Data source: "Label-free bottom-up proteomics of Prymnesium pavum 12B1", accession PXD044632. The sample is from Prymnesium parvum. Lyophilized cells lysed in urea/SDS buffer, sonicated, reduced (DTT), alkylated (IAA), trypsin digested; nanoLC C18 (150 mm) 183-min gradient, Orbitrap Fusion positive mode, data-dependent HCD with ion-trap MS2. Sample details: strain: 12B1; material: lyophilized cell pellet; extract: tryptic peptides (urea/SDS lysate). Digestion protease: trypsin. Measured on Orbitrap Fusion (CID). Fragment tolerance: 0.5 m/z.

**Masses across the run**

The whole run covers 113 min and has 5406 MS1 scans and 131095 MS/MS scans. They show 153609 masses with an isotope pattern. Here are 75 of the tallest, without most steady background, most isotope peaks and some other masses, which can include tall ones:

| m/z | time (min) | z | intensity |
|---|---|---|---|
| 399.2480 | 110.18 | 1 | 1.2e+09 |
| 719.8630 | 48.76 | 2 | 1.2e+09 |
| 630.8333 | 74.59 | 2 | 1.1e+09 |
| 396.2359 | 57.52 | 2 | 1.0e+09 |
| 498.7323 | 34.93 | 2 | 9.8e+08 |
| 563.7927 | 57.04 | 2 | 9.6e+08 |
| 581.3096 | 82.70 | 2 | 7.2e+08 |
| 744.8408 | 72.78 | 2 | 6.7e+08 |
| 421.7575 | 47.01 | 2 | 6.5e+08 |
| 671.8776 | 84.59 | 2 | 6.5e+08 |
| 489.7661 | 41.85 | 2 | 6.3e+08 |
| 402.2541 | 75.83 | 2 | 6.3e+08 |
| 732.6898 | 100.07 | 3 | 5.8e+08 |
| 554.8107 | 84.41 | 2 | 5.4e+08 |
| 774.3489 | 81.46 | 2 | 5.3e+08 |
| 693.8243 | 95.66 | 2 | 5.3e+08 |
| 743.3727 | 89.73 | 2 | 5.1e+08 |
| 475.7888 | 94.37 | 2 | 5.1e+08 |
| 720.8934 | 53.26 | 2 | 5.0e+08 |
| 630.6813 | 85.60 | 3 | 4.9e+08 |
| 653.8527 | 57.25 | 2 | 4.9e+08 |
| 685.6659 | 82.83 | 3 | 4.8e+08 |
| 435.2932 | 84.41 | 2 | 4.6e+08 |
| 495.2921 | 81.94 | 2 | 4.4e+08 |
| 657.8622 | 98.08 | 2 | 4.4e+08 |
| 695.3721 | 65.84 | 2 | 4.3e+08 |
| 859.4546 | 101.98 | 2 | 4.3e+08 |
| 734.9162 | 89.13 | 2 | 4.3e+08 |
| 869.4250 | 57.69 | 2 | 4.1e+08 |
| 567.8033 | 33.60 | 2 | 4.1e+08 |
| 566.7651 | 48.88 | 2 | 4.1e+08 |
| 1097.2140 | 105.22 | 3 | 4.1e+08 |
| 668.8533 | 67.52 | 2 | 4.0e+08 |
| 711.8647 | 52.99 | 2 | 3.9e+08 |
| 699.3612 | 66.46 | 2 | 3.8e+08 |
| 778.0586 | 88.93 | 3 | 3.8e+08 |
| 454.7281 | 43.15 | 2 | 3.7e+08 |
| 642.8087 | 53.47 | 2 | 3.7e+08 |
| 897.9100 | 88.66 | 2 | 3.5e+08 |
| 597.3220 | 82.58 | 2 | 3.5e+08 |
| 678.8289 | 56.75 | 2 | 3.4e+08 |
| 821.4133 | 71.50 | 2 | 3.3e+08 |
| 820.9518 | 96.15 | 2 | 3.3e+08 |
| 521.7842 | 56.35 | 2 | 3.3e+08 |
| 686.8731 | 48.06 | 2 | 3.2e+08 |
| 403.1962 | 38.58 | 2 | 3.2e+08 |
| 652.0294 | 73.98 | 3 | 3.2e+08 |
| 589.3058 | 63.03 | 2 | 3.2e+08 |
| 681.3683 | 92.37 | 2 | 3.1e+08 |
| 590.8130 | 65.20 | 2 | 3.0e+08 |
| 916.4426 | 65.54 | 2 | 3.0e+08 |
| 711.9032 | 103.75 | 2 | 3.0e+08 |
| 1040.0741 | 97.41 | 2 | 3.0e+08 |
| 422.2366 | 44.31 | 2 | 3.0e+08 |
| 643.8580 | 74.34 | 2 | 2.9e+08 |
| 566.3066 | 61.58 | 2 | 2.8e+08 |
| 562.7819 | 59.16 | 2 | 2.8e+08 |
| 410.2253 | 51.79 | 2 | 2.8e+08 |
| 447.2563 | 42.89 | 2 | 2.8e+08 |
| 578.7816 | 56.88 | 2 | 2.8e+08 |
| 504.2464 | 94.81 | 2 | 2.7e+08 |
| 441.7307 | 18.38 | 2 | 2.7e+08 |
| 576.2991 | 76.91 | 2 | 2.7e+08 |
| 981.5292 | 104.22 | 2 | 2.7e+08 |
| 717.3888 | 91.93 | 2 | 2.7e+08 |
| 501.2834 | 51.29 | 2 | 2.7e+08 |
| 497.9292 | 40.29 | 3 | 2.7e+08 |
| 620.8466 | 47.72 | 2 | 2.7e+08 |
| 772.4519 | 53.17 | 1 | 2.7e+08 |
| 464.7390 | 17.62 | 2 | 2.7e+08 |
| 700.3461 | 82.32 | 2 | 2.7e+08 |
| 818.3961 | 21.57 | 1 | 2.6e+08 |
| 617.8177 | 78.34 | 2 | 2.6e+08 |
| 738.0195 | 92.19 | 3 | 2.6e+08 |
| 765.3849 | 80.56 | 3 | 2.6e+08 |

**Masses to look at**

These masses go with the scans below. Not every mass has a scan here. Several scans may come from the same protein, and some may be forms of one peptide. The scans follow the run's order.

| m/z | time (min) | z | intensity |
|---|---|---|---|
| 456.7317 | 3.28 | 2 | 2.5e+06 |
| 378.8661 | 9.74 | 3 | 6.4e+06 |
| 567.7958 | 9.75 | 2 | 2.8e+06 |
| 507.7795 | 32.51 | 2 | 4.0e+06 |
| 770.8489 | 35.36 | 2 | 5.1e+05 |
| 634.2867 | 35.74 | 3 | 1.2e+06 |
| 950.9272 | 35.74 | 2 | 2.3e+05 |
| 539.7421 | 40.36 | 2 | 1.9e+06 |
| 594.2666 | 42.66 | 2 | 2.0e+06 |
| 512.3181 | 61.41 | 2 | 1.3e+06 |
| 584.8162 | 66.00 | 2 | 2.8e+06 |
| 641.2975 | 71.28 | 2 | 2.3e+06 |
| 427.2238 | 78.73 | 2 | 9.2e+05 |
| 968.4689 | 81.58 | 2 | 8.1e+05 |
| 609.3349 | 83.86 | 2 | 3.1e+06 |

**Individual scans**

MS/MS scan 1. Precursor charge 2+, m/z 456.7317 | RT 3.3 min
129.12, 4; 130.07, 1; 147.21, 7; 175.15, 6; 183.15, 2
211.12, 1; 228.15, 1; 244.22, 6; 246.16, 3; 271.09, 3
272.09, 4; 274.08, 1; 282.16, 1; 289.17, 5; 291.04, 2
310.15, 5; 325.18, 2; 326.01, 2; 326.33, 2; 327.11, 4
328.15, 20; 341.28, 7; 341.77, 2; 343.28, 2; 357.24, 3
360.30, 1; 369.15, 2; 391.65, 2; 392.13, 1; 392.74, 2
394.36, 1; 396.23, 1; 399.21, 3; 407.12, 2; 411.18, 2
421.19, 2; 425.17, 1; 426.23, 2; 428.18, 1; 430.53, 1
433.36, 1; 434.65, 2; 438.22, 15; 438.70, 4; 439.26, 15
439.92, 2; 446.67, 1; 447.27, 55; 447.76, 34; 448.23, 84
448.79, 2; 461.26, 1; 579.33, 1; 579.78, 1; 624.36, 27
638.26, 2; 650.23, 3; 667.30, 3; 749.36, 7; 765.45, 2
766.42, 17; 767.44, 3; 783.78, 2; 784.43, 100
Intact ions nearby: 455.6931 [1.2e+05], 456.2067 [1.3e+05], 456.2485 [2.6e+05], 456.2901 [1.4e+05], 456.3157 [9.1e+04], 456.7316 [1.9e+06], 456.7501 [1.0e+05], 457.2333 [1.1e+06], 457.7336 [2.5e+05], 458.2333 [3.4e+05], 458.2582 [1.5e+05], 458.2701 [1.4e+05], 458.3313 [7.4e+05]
Peak annotations:
mz,ion
784.43,y6
448.23,p-H2O++
624.36,y5
766.42,b6
147.21,y1
749.36,b6-NH3
289.17,b2
272.09,b2-NH3
129.12,y1-H2O
246.16,y2
271.09,b2-H2O
667.30,b5
650.23,b5-NH3
343.28,y3-NH3
Candidates:
1. KC(+57.02)YTNVK | 0.99
Source protein: Major facilitator superfamily (MFS) profile domain-containing protein (AB1Y20_020884, A0AB34JYI1)

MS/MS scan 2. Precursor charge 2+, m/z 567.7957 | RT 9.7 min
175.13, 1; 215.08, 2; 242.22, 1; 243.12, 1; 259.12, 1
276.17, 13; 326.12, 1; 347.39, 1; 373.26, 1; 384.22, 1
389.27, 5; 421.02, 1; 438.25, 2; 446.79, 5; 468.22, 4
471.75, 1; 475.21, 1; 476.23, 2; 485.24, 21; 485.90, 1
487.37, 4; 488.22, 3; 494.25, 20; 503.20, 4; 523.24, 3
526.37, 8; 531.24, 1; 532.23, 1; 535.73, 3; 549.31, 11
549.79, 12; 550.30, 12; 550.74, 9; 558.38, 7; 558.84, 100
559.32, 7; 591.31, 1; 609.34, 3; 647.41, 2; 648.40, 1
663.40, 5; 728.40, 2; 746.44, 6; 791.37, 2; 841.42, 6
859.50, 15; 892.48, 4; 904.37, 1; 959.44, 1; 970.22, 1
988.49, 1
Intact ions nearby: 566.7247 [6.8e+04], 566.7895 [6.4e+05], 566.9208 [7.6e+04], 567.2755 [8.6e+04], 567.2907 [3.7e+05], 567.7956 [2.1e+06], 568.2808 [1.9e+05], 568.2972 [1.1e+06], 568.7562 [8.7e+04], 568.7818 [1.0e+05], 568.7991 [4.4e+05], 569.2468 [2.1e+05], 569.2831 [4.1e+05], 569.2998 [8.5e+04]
Peak annotations:
mz,ion
558.84,p-H2O++
494.25,b8++ or y8-H2O++
859.50,b7
276.17,y2
526.37,y4
841.42,b7-H2O
746.44,b6
389.27,y3
663.40,y5
446.79,y7++
892.48,y7
609.34,b5
728.40,b6-H2O
Candidates:
1. ELTQHHIKE | 0.99
Source protein: Major facilitator superfamily (MFS) profile domain-containing protein (AB1Y20_020884, A0AB34JYI1)

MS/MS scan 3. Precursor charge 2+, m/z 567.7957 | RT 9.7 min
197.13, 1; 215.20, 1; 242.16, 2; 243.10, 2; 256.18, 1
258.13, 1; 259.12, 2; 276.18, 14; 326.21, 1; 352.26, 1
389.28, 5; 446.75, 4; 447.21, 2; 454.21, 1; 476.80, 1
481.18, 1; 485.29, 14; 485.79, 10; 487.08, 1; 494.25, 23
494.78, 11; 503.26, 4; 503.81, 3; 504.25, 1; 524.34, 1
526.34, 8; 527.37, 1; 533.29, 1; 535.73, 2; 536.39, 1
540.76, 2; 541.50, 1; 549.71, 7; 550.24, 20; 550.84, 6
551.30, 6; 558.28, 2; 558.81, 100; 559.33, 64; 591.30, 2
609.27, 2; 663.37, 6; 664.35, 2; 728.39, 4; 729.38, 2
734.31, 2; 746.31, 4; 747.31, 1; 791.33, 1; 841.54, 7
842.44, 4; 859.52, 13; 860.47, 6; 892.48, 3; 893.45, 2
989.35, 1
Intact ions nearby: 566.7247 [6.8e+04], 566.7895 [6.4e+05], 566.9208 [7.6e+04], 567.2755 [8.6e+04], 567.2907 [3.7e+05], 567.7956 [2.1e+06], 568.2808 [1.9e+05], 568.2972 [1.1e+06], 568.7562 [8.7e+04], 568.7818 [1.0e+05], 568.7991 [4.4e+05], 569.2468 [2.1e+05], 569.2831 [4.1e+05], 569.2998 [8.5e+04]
Same precursor as scan 2 and at about the same time. Recurring here: that scan's b6, b7, y2, y3, y4, y5, y7 and y7++.
Peak annotations:
mz,ion
558.81,p-H2O++
494.25,b8++ or y8-H2O++
485.29,b8-H2O++
276.18,y2
859.52,b7
526.34,y4
841.54,b7-H2O
860.47,b7 iso1
663.37,y5
389.28,y3
503.26,y8++
746.31,b6
446.75,y7++
728.39,b6-H2O
892.48,y7
591.30,b5-H2O
609.27,b5
664.35,y5 iso1
243.10,b2
893.45,y7 iso1
747.31,b6 iso1
527.37,y4 iso1
Candidates:
1. ELTQHHIKE | 0.99
Source protein: Major facilitator superfamily (MFS) profile domain-containing protein (AB1Y20_020884, A0AB34JYI1)

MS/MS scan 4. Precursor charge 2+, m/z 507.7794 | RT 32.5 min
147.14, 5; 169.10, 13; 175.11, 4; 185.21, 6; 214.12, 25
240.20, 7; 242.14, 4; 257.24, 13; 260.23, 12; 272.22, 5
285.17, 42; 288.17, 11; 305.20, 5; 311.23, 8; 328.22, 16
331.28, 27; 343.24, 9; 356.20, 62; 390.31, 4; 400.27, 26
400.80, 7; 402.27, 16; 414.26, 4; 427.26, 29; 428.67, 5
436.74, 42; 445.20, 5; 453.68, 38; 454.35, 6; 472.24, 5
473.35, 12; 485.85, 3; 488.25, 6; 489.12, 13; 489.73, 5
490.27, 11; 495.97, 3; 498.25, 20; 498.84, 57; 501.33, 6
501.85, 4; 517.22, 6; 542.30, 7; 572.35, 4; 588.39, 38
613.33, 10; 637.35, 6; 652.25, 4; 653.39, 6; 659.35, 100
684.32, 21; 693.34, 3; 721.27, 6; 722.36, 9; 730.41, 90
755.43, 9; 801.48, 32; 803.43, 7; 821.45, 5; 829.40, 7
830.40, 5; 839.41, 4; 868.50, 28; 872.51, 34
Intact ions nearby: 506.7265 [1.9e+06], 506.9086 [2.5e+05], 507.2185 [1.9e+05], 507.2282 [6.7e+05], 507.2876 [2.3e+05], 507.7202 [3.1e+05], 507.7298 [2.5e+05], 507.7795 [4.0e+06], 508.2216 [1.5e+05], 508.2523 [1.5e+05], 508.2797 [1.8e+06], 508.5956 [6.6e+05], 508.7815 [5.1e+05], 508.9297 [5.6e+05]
Peak annotations:
mz,ion
659.35,y7
730.41,y8
356.20,b5
498.84,p-H2O++
285.17,b4
436.74,y10++
588.39,y6
872.51,y10
801.48,y9
427.26,b6
868.50,b11
331.28,y3
214.12,b3
684.32,b9
402.27,y4
328.22,a5
257.24,a4
260.23,y2
473.35,y5
613.33,b8
755.43,b10
542.30,b7
472.24,y11++
147.14,y1
242.14,y2-H2O
Candidates:
1. AAAAAADAAALK | 0.99
Source protein: FAD-binding domain-containing protein (AB1Y20_014812, A0AB34IBZ7)

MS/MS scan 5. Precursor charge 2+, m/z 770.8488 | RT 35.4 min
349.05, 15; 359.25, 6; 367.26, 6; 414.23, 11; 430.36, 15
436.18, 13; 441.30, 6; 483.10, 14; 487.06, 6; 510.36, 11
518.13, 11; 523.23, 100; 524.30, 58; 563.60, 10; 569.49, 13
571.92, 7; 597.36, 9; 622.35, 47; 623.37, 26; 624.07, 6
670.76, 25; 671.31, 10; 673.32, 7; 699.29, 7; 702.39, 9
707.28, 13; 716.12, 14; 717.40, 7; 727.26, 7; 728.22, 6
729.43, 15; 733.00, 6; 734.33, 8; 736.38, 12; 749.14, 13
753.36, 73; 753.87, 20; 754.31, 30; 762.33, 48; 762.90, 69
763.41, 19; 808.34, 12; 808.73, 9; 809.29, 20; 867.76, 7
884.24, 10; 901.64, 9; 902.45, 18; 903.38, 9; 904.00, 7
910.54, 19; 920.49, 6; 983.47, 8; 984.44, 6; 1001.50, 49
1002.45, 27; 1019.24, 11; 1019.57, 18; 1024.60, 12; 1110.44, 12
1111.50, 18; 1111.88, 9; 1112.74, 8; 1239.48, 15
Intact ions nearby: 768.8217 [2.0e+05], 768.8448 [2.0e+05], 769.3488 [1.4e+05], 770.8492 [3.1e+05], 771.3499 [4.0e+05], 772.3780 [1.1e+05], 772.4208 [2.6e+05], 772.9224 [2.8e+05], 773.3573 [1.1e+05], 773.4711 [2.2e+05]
Peak annotations:
mz,ion
523.23,y5
1001.50,b9-NH3
622.35,y6
1002.45,b9-NH3 iso1
902.45,b8-NH3
349.05,y3
436.18,y4
1110.44,y10
808.34,y7
518.13,b5
414.23,b4-NH3
903.38,b8-NH3 iso1
727.26,y13++
Candidates:
1. SNTQSNTWVSSSSR | 0.99
Source protein: Integrin alpha-2 domain-containing protein (AB1Y20_017325, A0AB34JKY4)

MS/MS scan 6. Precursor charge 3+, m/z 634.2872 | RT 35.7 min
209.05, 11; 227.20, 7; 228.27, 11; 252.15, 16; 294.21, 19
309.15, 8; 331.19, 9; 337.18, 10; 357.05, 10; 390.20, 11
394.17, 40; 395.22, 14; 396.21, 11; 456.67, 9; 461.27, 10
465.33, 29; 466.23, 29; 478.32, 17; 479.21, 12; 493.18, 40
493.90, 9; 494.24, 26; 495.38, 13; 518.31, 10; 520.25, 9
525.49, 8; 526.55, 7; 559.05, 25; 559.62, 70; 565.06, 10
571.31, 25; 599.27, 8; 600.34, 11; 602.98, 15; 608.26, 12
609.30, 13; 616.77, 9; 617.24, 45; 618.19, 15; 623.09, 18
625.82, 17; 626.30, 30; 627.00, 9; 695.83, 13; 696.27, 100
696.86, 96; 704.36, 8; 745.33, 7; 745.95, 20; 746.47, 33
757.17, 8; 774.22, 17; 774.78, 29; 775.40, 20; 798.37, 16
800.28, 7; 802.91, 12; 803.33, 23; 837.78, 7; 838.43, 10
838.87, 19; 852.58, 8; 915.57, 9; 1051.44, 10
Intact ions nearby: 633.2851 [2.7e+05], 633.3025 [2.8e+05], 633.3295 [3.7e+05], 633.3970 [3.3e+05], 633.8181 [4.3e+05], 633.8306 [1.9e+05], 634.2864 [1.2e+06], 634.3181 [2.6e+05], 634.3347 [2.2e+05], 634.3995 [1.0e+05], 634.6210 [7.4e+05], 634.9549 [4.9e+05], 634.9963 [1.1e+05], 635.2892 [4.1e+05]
Peak annotations:
mz,ion
696.27,y12++
493.18,b6-H2O
626.30,b7
478.32,y4
774.22,y14++
608.26,b7-H2O
209.05,b2-H2O
461.27,y4-NH3
337.18,b4-H2O
704.36,y6-H2O
525.49,y9++
852.58,b9
837.78,y16++
745.33,y13++
Candidates:
1. EPAGGVDPEPTEEDPHPK | 0.90
Source protein: FAD-binding domain-containing protein (AB1Y20_014812, A0AB34IBZ7)

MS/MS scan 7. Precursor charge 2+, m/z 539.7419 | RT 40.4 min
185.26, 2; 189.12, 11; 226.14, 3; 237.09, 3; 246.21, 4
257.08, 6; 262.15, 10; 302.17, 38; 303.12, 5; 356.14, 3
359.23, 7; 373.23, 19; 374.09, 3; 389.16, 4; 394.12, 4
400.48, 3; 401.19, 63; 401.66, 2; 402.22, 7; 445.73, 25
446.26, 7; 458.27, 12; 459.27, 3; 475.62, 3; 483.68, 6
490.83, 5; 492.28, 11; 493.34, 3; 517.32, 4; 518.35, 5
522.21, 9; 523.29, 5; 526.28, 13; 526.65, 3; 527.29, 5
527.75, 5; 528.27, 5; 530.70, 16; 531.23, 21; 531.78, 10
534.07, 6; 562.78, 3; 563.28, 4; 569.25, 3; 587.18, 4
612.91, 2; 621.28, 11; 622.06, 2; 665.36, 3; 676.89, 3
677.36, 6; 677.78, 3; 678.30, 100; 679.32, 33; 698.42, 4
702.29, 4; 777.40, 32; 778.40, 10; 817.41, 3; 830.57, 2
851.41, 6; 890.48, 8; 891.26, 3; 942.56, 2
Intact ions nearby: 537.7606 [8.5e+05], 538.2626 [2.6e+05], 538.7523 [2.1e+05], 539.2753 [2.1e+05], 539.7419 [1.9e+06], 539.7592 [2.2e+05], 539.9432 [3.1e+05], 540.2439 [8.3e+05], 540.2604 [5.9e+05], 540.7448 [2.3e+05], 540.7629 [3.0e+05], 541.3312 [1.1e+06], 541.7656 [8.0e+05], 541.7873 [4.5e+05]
Peak annotations:
mz,ion
678.30,y6
401.19,b4
302.17,b3
679.32,y6 iso1
777.40,y7
445.73,y8++
373.23,a4
530.70,p-H2O++
458.27,b5
621.28,y5
492.28,y4
189.12,b2
778.40,y7 iso1
262.15,y2
890.48,y8
359.23,y3-H2O
702.29,b7
389.16,y7++
817.41,b8
569.25,b6-H2O
459.27,b5 iso1
493.34,y4 iso1
Candidates:
1. GMLVGEDDSR | 0.99
Source protein: FAD-binding domain-containing protein (AB1Y20_014812, A0AB34IBZ7)

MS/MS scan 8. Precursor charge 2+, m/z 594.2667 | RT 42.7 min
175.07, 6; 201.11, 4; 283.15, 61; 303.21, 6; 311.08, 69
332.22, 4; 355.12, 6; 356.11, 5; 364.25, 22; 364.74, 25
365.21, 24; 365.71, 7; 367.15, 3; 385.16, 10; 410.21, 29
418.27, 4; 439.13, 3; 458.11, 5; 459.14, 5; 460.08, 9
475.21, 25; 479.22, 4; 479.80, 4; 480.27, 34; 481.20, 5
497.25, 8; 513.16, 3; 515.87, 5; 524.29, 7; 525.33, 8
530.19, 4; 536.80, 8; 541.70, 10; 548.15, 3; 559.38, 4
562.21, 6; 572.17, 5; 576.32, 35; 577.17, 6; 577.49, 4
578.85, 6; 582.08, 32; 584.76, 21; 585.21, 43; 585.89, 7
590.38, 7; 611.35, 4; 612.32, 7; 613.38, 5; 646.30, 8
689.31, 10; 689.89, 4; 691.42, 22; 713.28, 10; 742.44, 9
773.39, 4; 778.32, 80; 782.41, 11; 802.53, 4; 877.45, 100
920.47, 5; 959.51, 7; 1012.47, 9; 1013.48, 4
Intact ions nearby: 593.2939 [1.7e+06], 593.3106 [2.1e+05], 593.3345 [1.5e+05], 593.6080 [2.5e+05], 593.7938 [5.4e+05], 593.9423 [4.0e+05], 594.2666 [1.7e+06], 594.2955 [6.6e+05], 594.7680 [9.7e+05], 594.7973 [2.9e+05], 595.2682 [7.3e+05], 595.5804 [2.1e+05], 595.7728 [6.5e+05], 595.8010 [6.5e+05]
Peak annotations:
mz,ion
877.45,y9
778.32,y8
311.08,b2
283.15,a2
585.21,p-H2O++
410.21,b3
475.21,y5
691.42,y7
713.28,b6
497.25,b4
590.38,y6
175.07,y1
458.11,y5-NH3
572.17,y6-H2O
418.27,y4
479.22,b4-H2O
Candidates:
1. YFVSTDGGGER | 0.99
Source protein: FAD-binding domain-containing protein (AB1Y20_014812, A0AB34IBZ7)

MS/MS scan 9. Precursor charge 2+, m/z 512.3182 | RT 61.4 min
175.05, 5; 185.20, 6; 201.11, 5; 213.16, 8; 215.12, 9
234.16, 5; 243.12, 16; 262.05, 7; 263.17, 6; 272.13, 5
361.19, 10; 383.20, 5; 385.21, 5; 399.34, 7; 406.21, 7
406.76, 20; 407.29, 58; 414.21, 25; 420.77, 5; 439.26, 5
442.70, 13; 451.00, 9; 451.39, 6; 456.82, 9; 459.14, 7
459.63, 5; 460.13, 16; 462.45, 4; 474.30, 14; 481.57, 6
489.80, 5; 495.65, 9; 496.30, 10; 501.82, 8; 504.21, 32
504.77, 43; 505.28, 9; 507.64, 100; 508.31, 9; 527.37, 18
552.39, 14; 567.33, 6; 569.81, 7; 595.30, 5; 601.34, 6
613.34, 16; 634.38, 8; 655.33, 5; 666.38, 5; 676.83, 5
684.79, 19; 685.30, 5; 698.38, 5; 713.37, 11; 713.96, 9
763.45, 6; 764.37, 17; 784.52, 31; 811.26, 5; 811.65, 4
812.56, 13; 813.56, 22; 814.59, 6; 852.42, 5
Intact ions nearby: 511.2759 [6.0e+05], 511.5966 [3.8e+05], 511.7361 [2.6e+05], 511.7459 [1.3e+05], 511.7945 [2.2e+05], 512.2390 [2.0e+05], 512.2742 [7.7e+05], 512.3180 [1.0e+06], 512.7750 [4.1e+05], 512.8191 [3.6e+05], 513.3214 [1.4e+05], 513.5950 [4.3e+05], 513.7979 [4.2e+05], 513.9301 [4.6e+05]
Peak annotations: nothing assigned
Candidates: none found

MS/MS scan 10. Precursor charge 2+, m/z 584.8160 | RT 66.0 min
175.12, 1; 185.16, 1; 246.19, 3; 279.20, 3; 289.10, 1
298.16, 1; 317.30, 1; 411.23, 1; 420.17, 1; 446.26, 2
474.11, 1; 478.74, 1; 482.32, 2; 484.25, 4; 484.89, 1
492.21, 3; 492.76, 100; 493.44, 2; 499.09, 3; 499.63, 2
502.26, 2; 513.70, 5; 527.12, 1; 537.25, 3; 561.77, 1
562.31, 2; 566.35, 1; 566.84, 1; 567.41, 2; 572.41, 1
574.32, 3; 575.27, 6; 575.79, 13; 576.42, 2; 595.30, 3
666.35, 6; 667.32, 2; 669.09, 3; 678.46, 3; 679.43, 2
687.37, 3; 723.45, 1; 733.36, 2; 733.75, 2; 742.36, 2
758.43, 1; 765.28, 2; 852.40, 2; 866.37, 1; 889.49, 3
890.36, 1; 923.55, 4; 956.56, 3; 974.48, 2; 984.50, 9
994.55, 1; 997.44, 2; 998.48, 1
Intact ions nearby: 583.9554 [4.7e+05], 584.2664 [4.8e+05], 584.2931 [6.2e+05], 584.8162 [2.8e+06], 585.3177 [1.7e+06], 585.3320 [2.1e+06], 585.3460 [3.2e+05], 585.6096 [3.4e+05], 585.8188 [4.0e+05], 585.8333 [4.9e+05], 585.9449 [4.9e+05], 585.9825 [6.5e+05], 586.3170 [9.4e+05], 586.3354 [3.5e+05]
Peak annotations:
mz,ion
492.76,y9++
575.79,p-H2O++
984.50,y9
923.55,b9
246.19,y2
574.32,y5
595.30,b6
687.37,y6
Candidates:
1. ALPEALQEAAR | 0.99
Source protein: Uncharacterized protein (AB1Y20_017815, A0AB34JQ68)

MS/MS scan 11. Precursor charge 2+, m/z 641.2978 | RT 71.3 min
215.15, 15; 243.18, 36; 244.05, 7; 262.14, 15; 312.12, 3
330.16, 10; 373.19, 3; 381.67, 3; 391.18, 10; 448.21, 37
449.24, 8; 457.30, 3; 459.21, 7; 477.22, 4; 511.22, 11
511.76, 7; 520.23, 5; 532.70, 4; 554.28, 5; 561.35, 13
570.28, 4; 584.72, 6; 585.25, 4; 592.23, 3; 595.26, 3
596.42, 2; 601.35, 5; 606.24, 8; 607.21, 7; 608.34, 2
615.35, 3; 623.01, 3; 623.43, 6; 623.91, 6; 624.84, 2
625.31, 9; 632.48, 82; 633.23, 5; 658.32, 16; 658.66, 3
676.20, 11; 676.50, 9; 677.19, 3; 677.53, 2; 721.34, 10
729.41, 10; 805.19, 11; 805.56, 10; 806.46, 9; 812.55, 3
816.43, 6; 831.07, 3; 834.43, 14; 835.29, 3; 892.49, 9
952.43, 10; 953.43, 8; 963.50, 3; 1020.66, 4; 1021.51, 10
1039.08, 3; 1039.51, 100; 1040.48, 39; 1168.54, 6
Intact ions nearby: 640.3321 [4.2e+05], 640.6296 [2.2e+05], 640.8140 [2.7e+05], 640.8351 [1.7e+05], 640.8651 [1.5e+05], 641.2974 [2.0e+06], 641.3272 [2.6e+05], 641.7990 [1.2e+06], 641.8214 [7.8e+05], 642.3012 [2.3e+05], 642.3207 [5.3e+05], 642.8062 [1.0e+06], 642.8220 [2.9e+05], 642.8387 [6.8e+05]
Peak annotations:
mz,ion
1039.51,y9
632.48,p-H2O++
1040.48,y9 iso1
448.21,y4
243.18,b2
658.32,y6-H2O
215.15,a2
262.14,y2
834.43,b7
561.35,y5
511.22,y9-H2O++
676.20,y6
1021.51,y9-H2O
805.56,y7
952.43,y8
721.34,b6
391.18,y3
330.16,b3
606.24,b5
953.43,y8 iso1
459.21,b4-H2O
1168.54,y10
816.43,b7-H2O
520.23,y9++
477.22,b4
312.12,b3-H2O
373.19,y3-H2O
835.29,b7 iso1
Candidates:
1. IESFEDLGESR | 0.99
Source protein: FAD-binding domain-containing protein (AB1Y20_014812, A0AB34IBZ7)

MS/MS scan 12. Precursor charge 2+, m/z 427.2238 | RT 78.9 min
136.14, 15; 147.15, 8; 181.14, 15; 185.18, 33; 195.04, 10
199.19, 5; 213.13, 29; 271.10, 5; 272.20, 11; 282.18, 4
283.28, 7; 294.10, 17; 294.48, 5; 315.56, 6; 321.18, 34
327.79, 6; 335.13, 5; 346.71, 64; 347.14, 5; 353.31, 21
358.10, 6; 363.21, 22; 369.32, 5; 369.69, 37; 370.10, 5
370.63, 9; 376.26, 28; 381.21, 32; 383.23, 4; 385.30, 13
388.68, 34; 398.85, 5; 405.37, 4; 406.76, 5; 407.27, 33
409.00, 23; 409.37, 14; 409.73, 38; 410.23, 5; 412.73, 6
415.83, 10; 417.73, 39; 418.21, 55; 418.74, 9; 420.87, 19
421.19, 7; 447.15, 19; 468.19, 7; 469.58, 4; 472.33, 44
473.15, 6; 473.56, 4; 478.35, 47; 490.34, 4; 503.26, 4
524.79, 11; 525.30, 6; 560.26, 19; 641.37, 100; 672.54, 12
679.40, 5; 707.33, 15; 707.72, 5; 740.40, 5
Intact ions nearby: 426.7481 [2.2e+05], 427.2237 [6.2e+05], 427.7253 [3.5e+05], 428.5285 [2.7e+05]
Peak annotations:
mz,ion
641.37,y5
418.21,p-H2O++
478.35,y4
369.69,y6++
321.18,y5++
185.18,a2
407.27,y3
213.13,b2
376.26,b3
560.26,b5
447.15,b4
294.10,y2
136.14,Y immonium
707.33,b6
195.04,b2-H2O
147.15,y1
358.10,b3-H2O
679.40,a6
Candidates:
1. DPYALFK | 0.99
Source protein: Uncharacterized protein (AB1Y20_017815, A0AB34JQ68)

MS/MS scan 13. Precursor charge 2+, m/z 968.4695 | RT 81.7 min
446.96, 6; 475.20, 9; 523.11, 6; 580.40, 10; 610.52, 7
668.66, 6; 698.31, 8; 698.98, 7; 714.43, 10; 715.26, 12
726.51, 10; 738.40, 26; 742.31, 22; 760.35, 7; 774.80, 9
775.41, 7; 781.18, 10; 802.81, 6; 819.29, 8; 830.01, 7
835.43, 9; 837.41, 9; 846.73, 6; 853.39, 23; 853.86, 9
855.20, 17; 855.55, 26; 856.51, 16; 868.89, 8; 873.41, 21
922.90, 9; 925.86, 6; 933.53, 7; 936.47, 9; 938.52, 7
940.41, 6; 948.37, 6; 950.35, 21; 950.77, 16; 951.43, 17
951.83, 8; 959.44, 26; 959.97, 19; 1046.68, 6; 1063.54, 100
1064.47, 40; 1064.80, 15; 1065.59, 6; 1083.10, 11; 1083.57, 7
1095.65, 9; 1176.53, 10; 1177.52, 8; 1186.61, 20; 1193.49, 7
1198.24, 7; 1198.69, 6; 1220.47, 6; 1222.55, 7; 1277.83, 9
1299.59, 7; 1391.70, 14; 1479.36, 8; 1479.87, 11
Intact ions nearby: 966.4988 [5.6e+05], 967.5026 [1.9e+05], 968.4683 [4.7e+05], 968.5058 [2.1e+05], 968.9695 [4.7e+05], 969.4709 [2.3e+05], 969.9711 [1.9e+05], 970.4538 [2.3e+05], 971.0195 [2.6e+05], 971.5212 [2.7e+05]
Peak annotations:
mz,ion
1063.54,y10
1064.47,y10 iso1
738.40,y7
959.44,p-H2O++
853.39,y8
742.31,b9-H2O
873.41,b10
1391.70,y14
580.40,y5
1176.53,y11
475.20,y4-H2O
835.43,y8-H2O
868.89,y18++
1177.52,y11 iso1
1083.57,b12
760.35,b9
948.37,y9-H2O
1198.69,b13
Candidates:
1. LSAGESGGTLPIDSASNFGR | 0.90
Source protein: Integrin alpha-2 domain-containing protein (AB1Y20_017325, A0AB34JKY4)

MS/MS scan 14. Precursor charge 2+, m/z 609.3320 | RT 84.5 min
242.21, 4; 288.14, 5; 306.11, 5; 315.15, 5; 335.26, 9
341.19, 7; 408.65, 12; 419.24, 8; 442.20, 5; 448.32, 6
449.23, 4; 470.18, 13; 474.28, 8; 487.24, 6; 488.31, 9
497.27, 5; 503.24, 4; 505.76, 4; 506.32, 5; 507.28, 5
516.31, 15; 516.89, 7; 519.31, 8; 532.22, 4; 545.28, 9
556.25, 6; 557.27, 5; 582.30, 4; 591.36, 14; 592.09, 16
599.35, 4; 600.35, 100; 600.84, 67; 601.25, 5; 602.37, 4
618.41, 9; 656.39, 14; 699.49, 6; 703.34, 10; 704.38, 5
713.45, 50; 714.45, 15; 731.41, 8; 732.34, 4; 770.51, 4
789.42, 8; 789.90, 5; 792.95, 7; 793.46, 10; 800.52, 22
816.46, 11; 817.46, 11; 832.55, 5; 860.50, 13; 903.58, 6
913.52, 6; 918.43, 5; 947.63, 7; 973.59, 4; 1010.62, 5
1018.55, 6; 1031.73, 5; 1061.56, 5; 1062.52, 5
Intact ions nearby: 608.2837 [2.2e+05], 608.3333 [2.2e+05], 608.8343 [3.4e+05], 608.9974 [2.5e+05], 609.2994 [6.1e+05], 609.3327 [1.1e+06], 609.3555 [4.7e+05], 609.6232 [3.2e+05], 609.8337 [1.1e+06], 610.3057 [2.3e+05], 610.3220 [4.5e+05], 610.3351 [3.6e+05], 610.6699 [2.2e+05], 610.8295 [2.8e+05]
Peak annotations:
mz,ion
600.35,p-H2O++
713.45,y7
714.45,y7 iso1
656.39,y6
860.50,y8
545.28,b6-NH3 or y11++
488.31,y4
789.42,a9
474.28,y9++
341.19,b4-NH3
947.63,y9
487.24,b5-H2O
1018.55,y10
913.52,b10-NH3
288.14,y2
Candidates:
1. QAASFGPASLLR | 0.99
Source protein: FAD-binding domain-containing protein (AB1Y20_014812, A0AB34IBZ7)

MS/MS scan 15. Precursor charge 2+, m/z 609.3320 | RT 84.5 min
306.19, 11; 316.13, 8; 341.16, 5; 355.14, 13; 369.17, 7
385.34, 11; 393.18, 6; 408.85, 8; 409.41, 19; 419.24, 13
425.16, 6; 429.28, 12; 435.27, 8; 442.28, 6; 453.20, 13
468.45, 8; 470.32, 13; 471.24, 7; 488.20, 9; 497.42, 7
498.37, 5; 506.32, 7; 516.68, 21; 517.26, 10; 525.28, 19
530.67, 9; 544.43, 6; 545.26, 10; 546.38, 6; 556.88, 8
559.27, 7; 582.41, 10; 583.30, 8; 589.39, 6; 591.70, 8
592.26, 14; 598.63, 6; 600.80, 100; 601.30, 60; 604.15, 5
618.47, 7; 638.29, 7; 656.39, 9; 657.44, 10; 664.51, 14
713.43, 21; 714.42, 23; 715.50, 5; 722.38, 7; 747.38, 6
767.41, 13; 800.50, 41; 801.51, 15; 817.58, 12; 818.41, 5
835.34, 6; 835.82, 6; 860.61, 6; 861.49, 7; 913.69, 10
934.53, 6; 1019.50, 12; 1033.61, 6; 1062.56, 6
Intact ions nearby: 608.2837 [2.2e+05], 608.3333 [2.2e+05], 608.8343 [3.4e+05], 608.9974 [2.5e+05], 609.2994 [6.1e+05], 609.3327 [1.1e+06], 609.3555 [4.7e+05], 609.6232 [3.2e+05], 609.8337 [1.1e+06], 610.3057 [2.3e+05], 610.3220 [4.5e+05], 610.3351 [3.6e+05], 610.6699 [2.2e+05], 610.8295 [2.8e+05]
The same precursor as scan 14 and at about the same time. The peaks in common include that scan's y6, y7 and y8.
Peak annotations:
mz,ion
600.80,p-H2O++
601.30,p-NH3++
800.50,b9-NH3
713.43,y7
801.51,b9-NH3 iso1
470.32,y4-H2O
817.58,b9
545.26,b6-NH3 or y11++
488.20,b5-NH3 or y4
656.39,y6
559.27,y5
860.61,y8
341.16,b4-NH3
818.41,b9 iso1
Candidates:
1. QAASFGPASLLR | 0.99
Source protein: FAD-binding domain-containing protein (AB1Y20_014812, A0AB34IBZ7)

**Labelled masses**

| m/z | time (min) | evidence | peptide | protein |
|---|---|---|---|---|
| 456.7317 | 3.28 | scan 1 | KC(+57.02)YTNVK | Major facilitator superfamily (MFS) profile domain-containing protein (A0AB34JYI1) |
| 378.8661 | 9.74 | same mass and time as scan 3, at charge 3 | ELTQHHIKE | Major facilitator superfamily (MFS) profile domain-containing protein (A0AB34JYI1) |
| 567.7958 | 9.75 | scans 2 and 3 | ELTQHHIKE | Major facilitator superfamily (MFS) profile domain-containing protein (A0AB34JYI1) |
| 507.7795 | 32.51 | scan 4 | AAAAAADAAALK | FAD-binding domain-containing protein (A0AB34IBZ7) |
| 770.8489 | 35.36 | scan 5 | SNTQSNTWVSSSSR | Integrin alpha-2 domain-containing protein (A0AB34JKY4) |
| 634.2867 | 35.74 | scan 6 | EPAGGVDPEPTEEDPHPK | FAD-binding domain-containing protein (A0AB34IBZ7) |
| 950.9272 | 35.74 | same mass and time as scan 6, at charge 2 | EPAGGVDPEPTEEDPHPK | FAD-binding domain-containing protein (A0AB34IBZ7) |
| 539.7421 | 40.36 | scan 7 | GMLVGEDDSR | FAD-binding domain-containing protein (A0AB34IBZ7) |
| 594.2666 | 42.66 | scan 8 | YFVSTDGGGER | FAD-binding domain-containing protein (A0AB34IBZ7) |
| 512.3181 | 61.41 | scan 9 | not assigned | - |
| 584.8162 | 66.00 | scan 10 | ALPEALQEAAR | Uncharacterized protein (A0AB34JQ68) |
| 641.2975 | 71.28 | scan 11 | IESFEDLGESR | FAD-binding domain-containing protein (A0AB34IBZ7) |
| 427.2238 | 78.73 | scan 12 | DPYALFK | Uncharacterized protein (A0AB34JQ68) |
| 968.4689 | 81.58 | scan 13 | LSAGESGGTLPIDSASNFGR | Integrin alpha-2 domain-containing protein (A0AB34JKY4) |
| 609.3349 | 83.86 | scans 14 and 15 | QAASFGPASLLR | FAD-binding domain-containing protein (A0AB34IBZ7) |

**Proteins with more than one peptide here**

- Scans 1, 2 and 3: 2 peptides of Major facilitator superfamily (MFS) profile domain-containing protein (AB1Y20_020884, A0AB34JYI1). These scans cover residues 40-46 and 439-447 of its 447 residues.
- Scans 4, 6, 7, 8, 11, 14 and 15: 6 peptides of FAD-binding domain-containing protein (AB1Y20_014812, A0AB34IBZ7). These scans cover residues 34-45, 101-122, 285-295, 400-410 and 419-436 of its 607 residues.
- Scans 5 and 13: 2 peptides of Integrin alpha-2 domain-containing protein (AB1Y20_017325, A0AB34JKY4). These scans cover residues 143-162 and 895-908 of its 1197 residues.
- Scans 10 and 12: 2 peptides of Uncharacterized protein (AB1Y20_017815, A0AB34JQ68). These scans cover residues 57-63 and 121-131 of its 164 residues.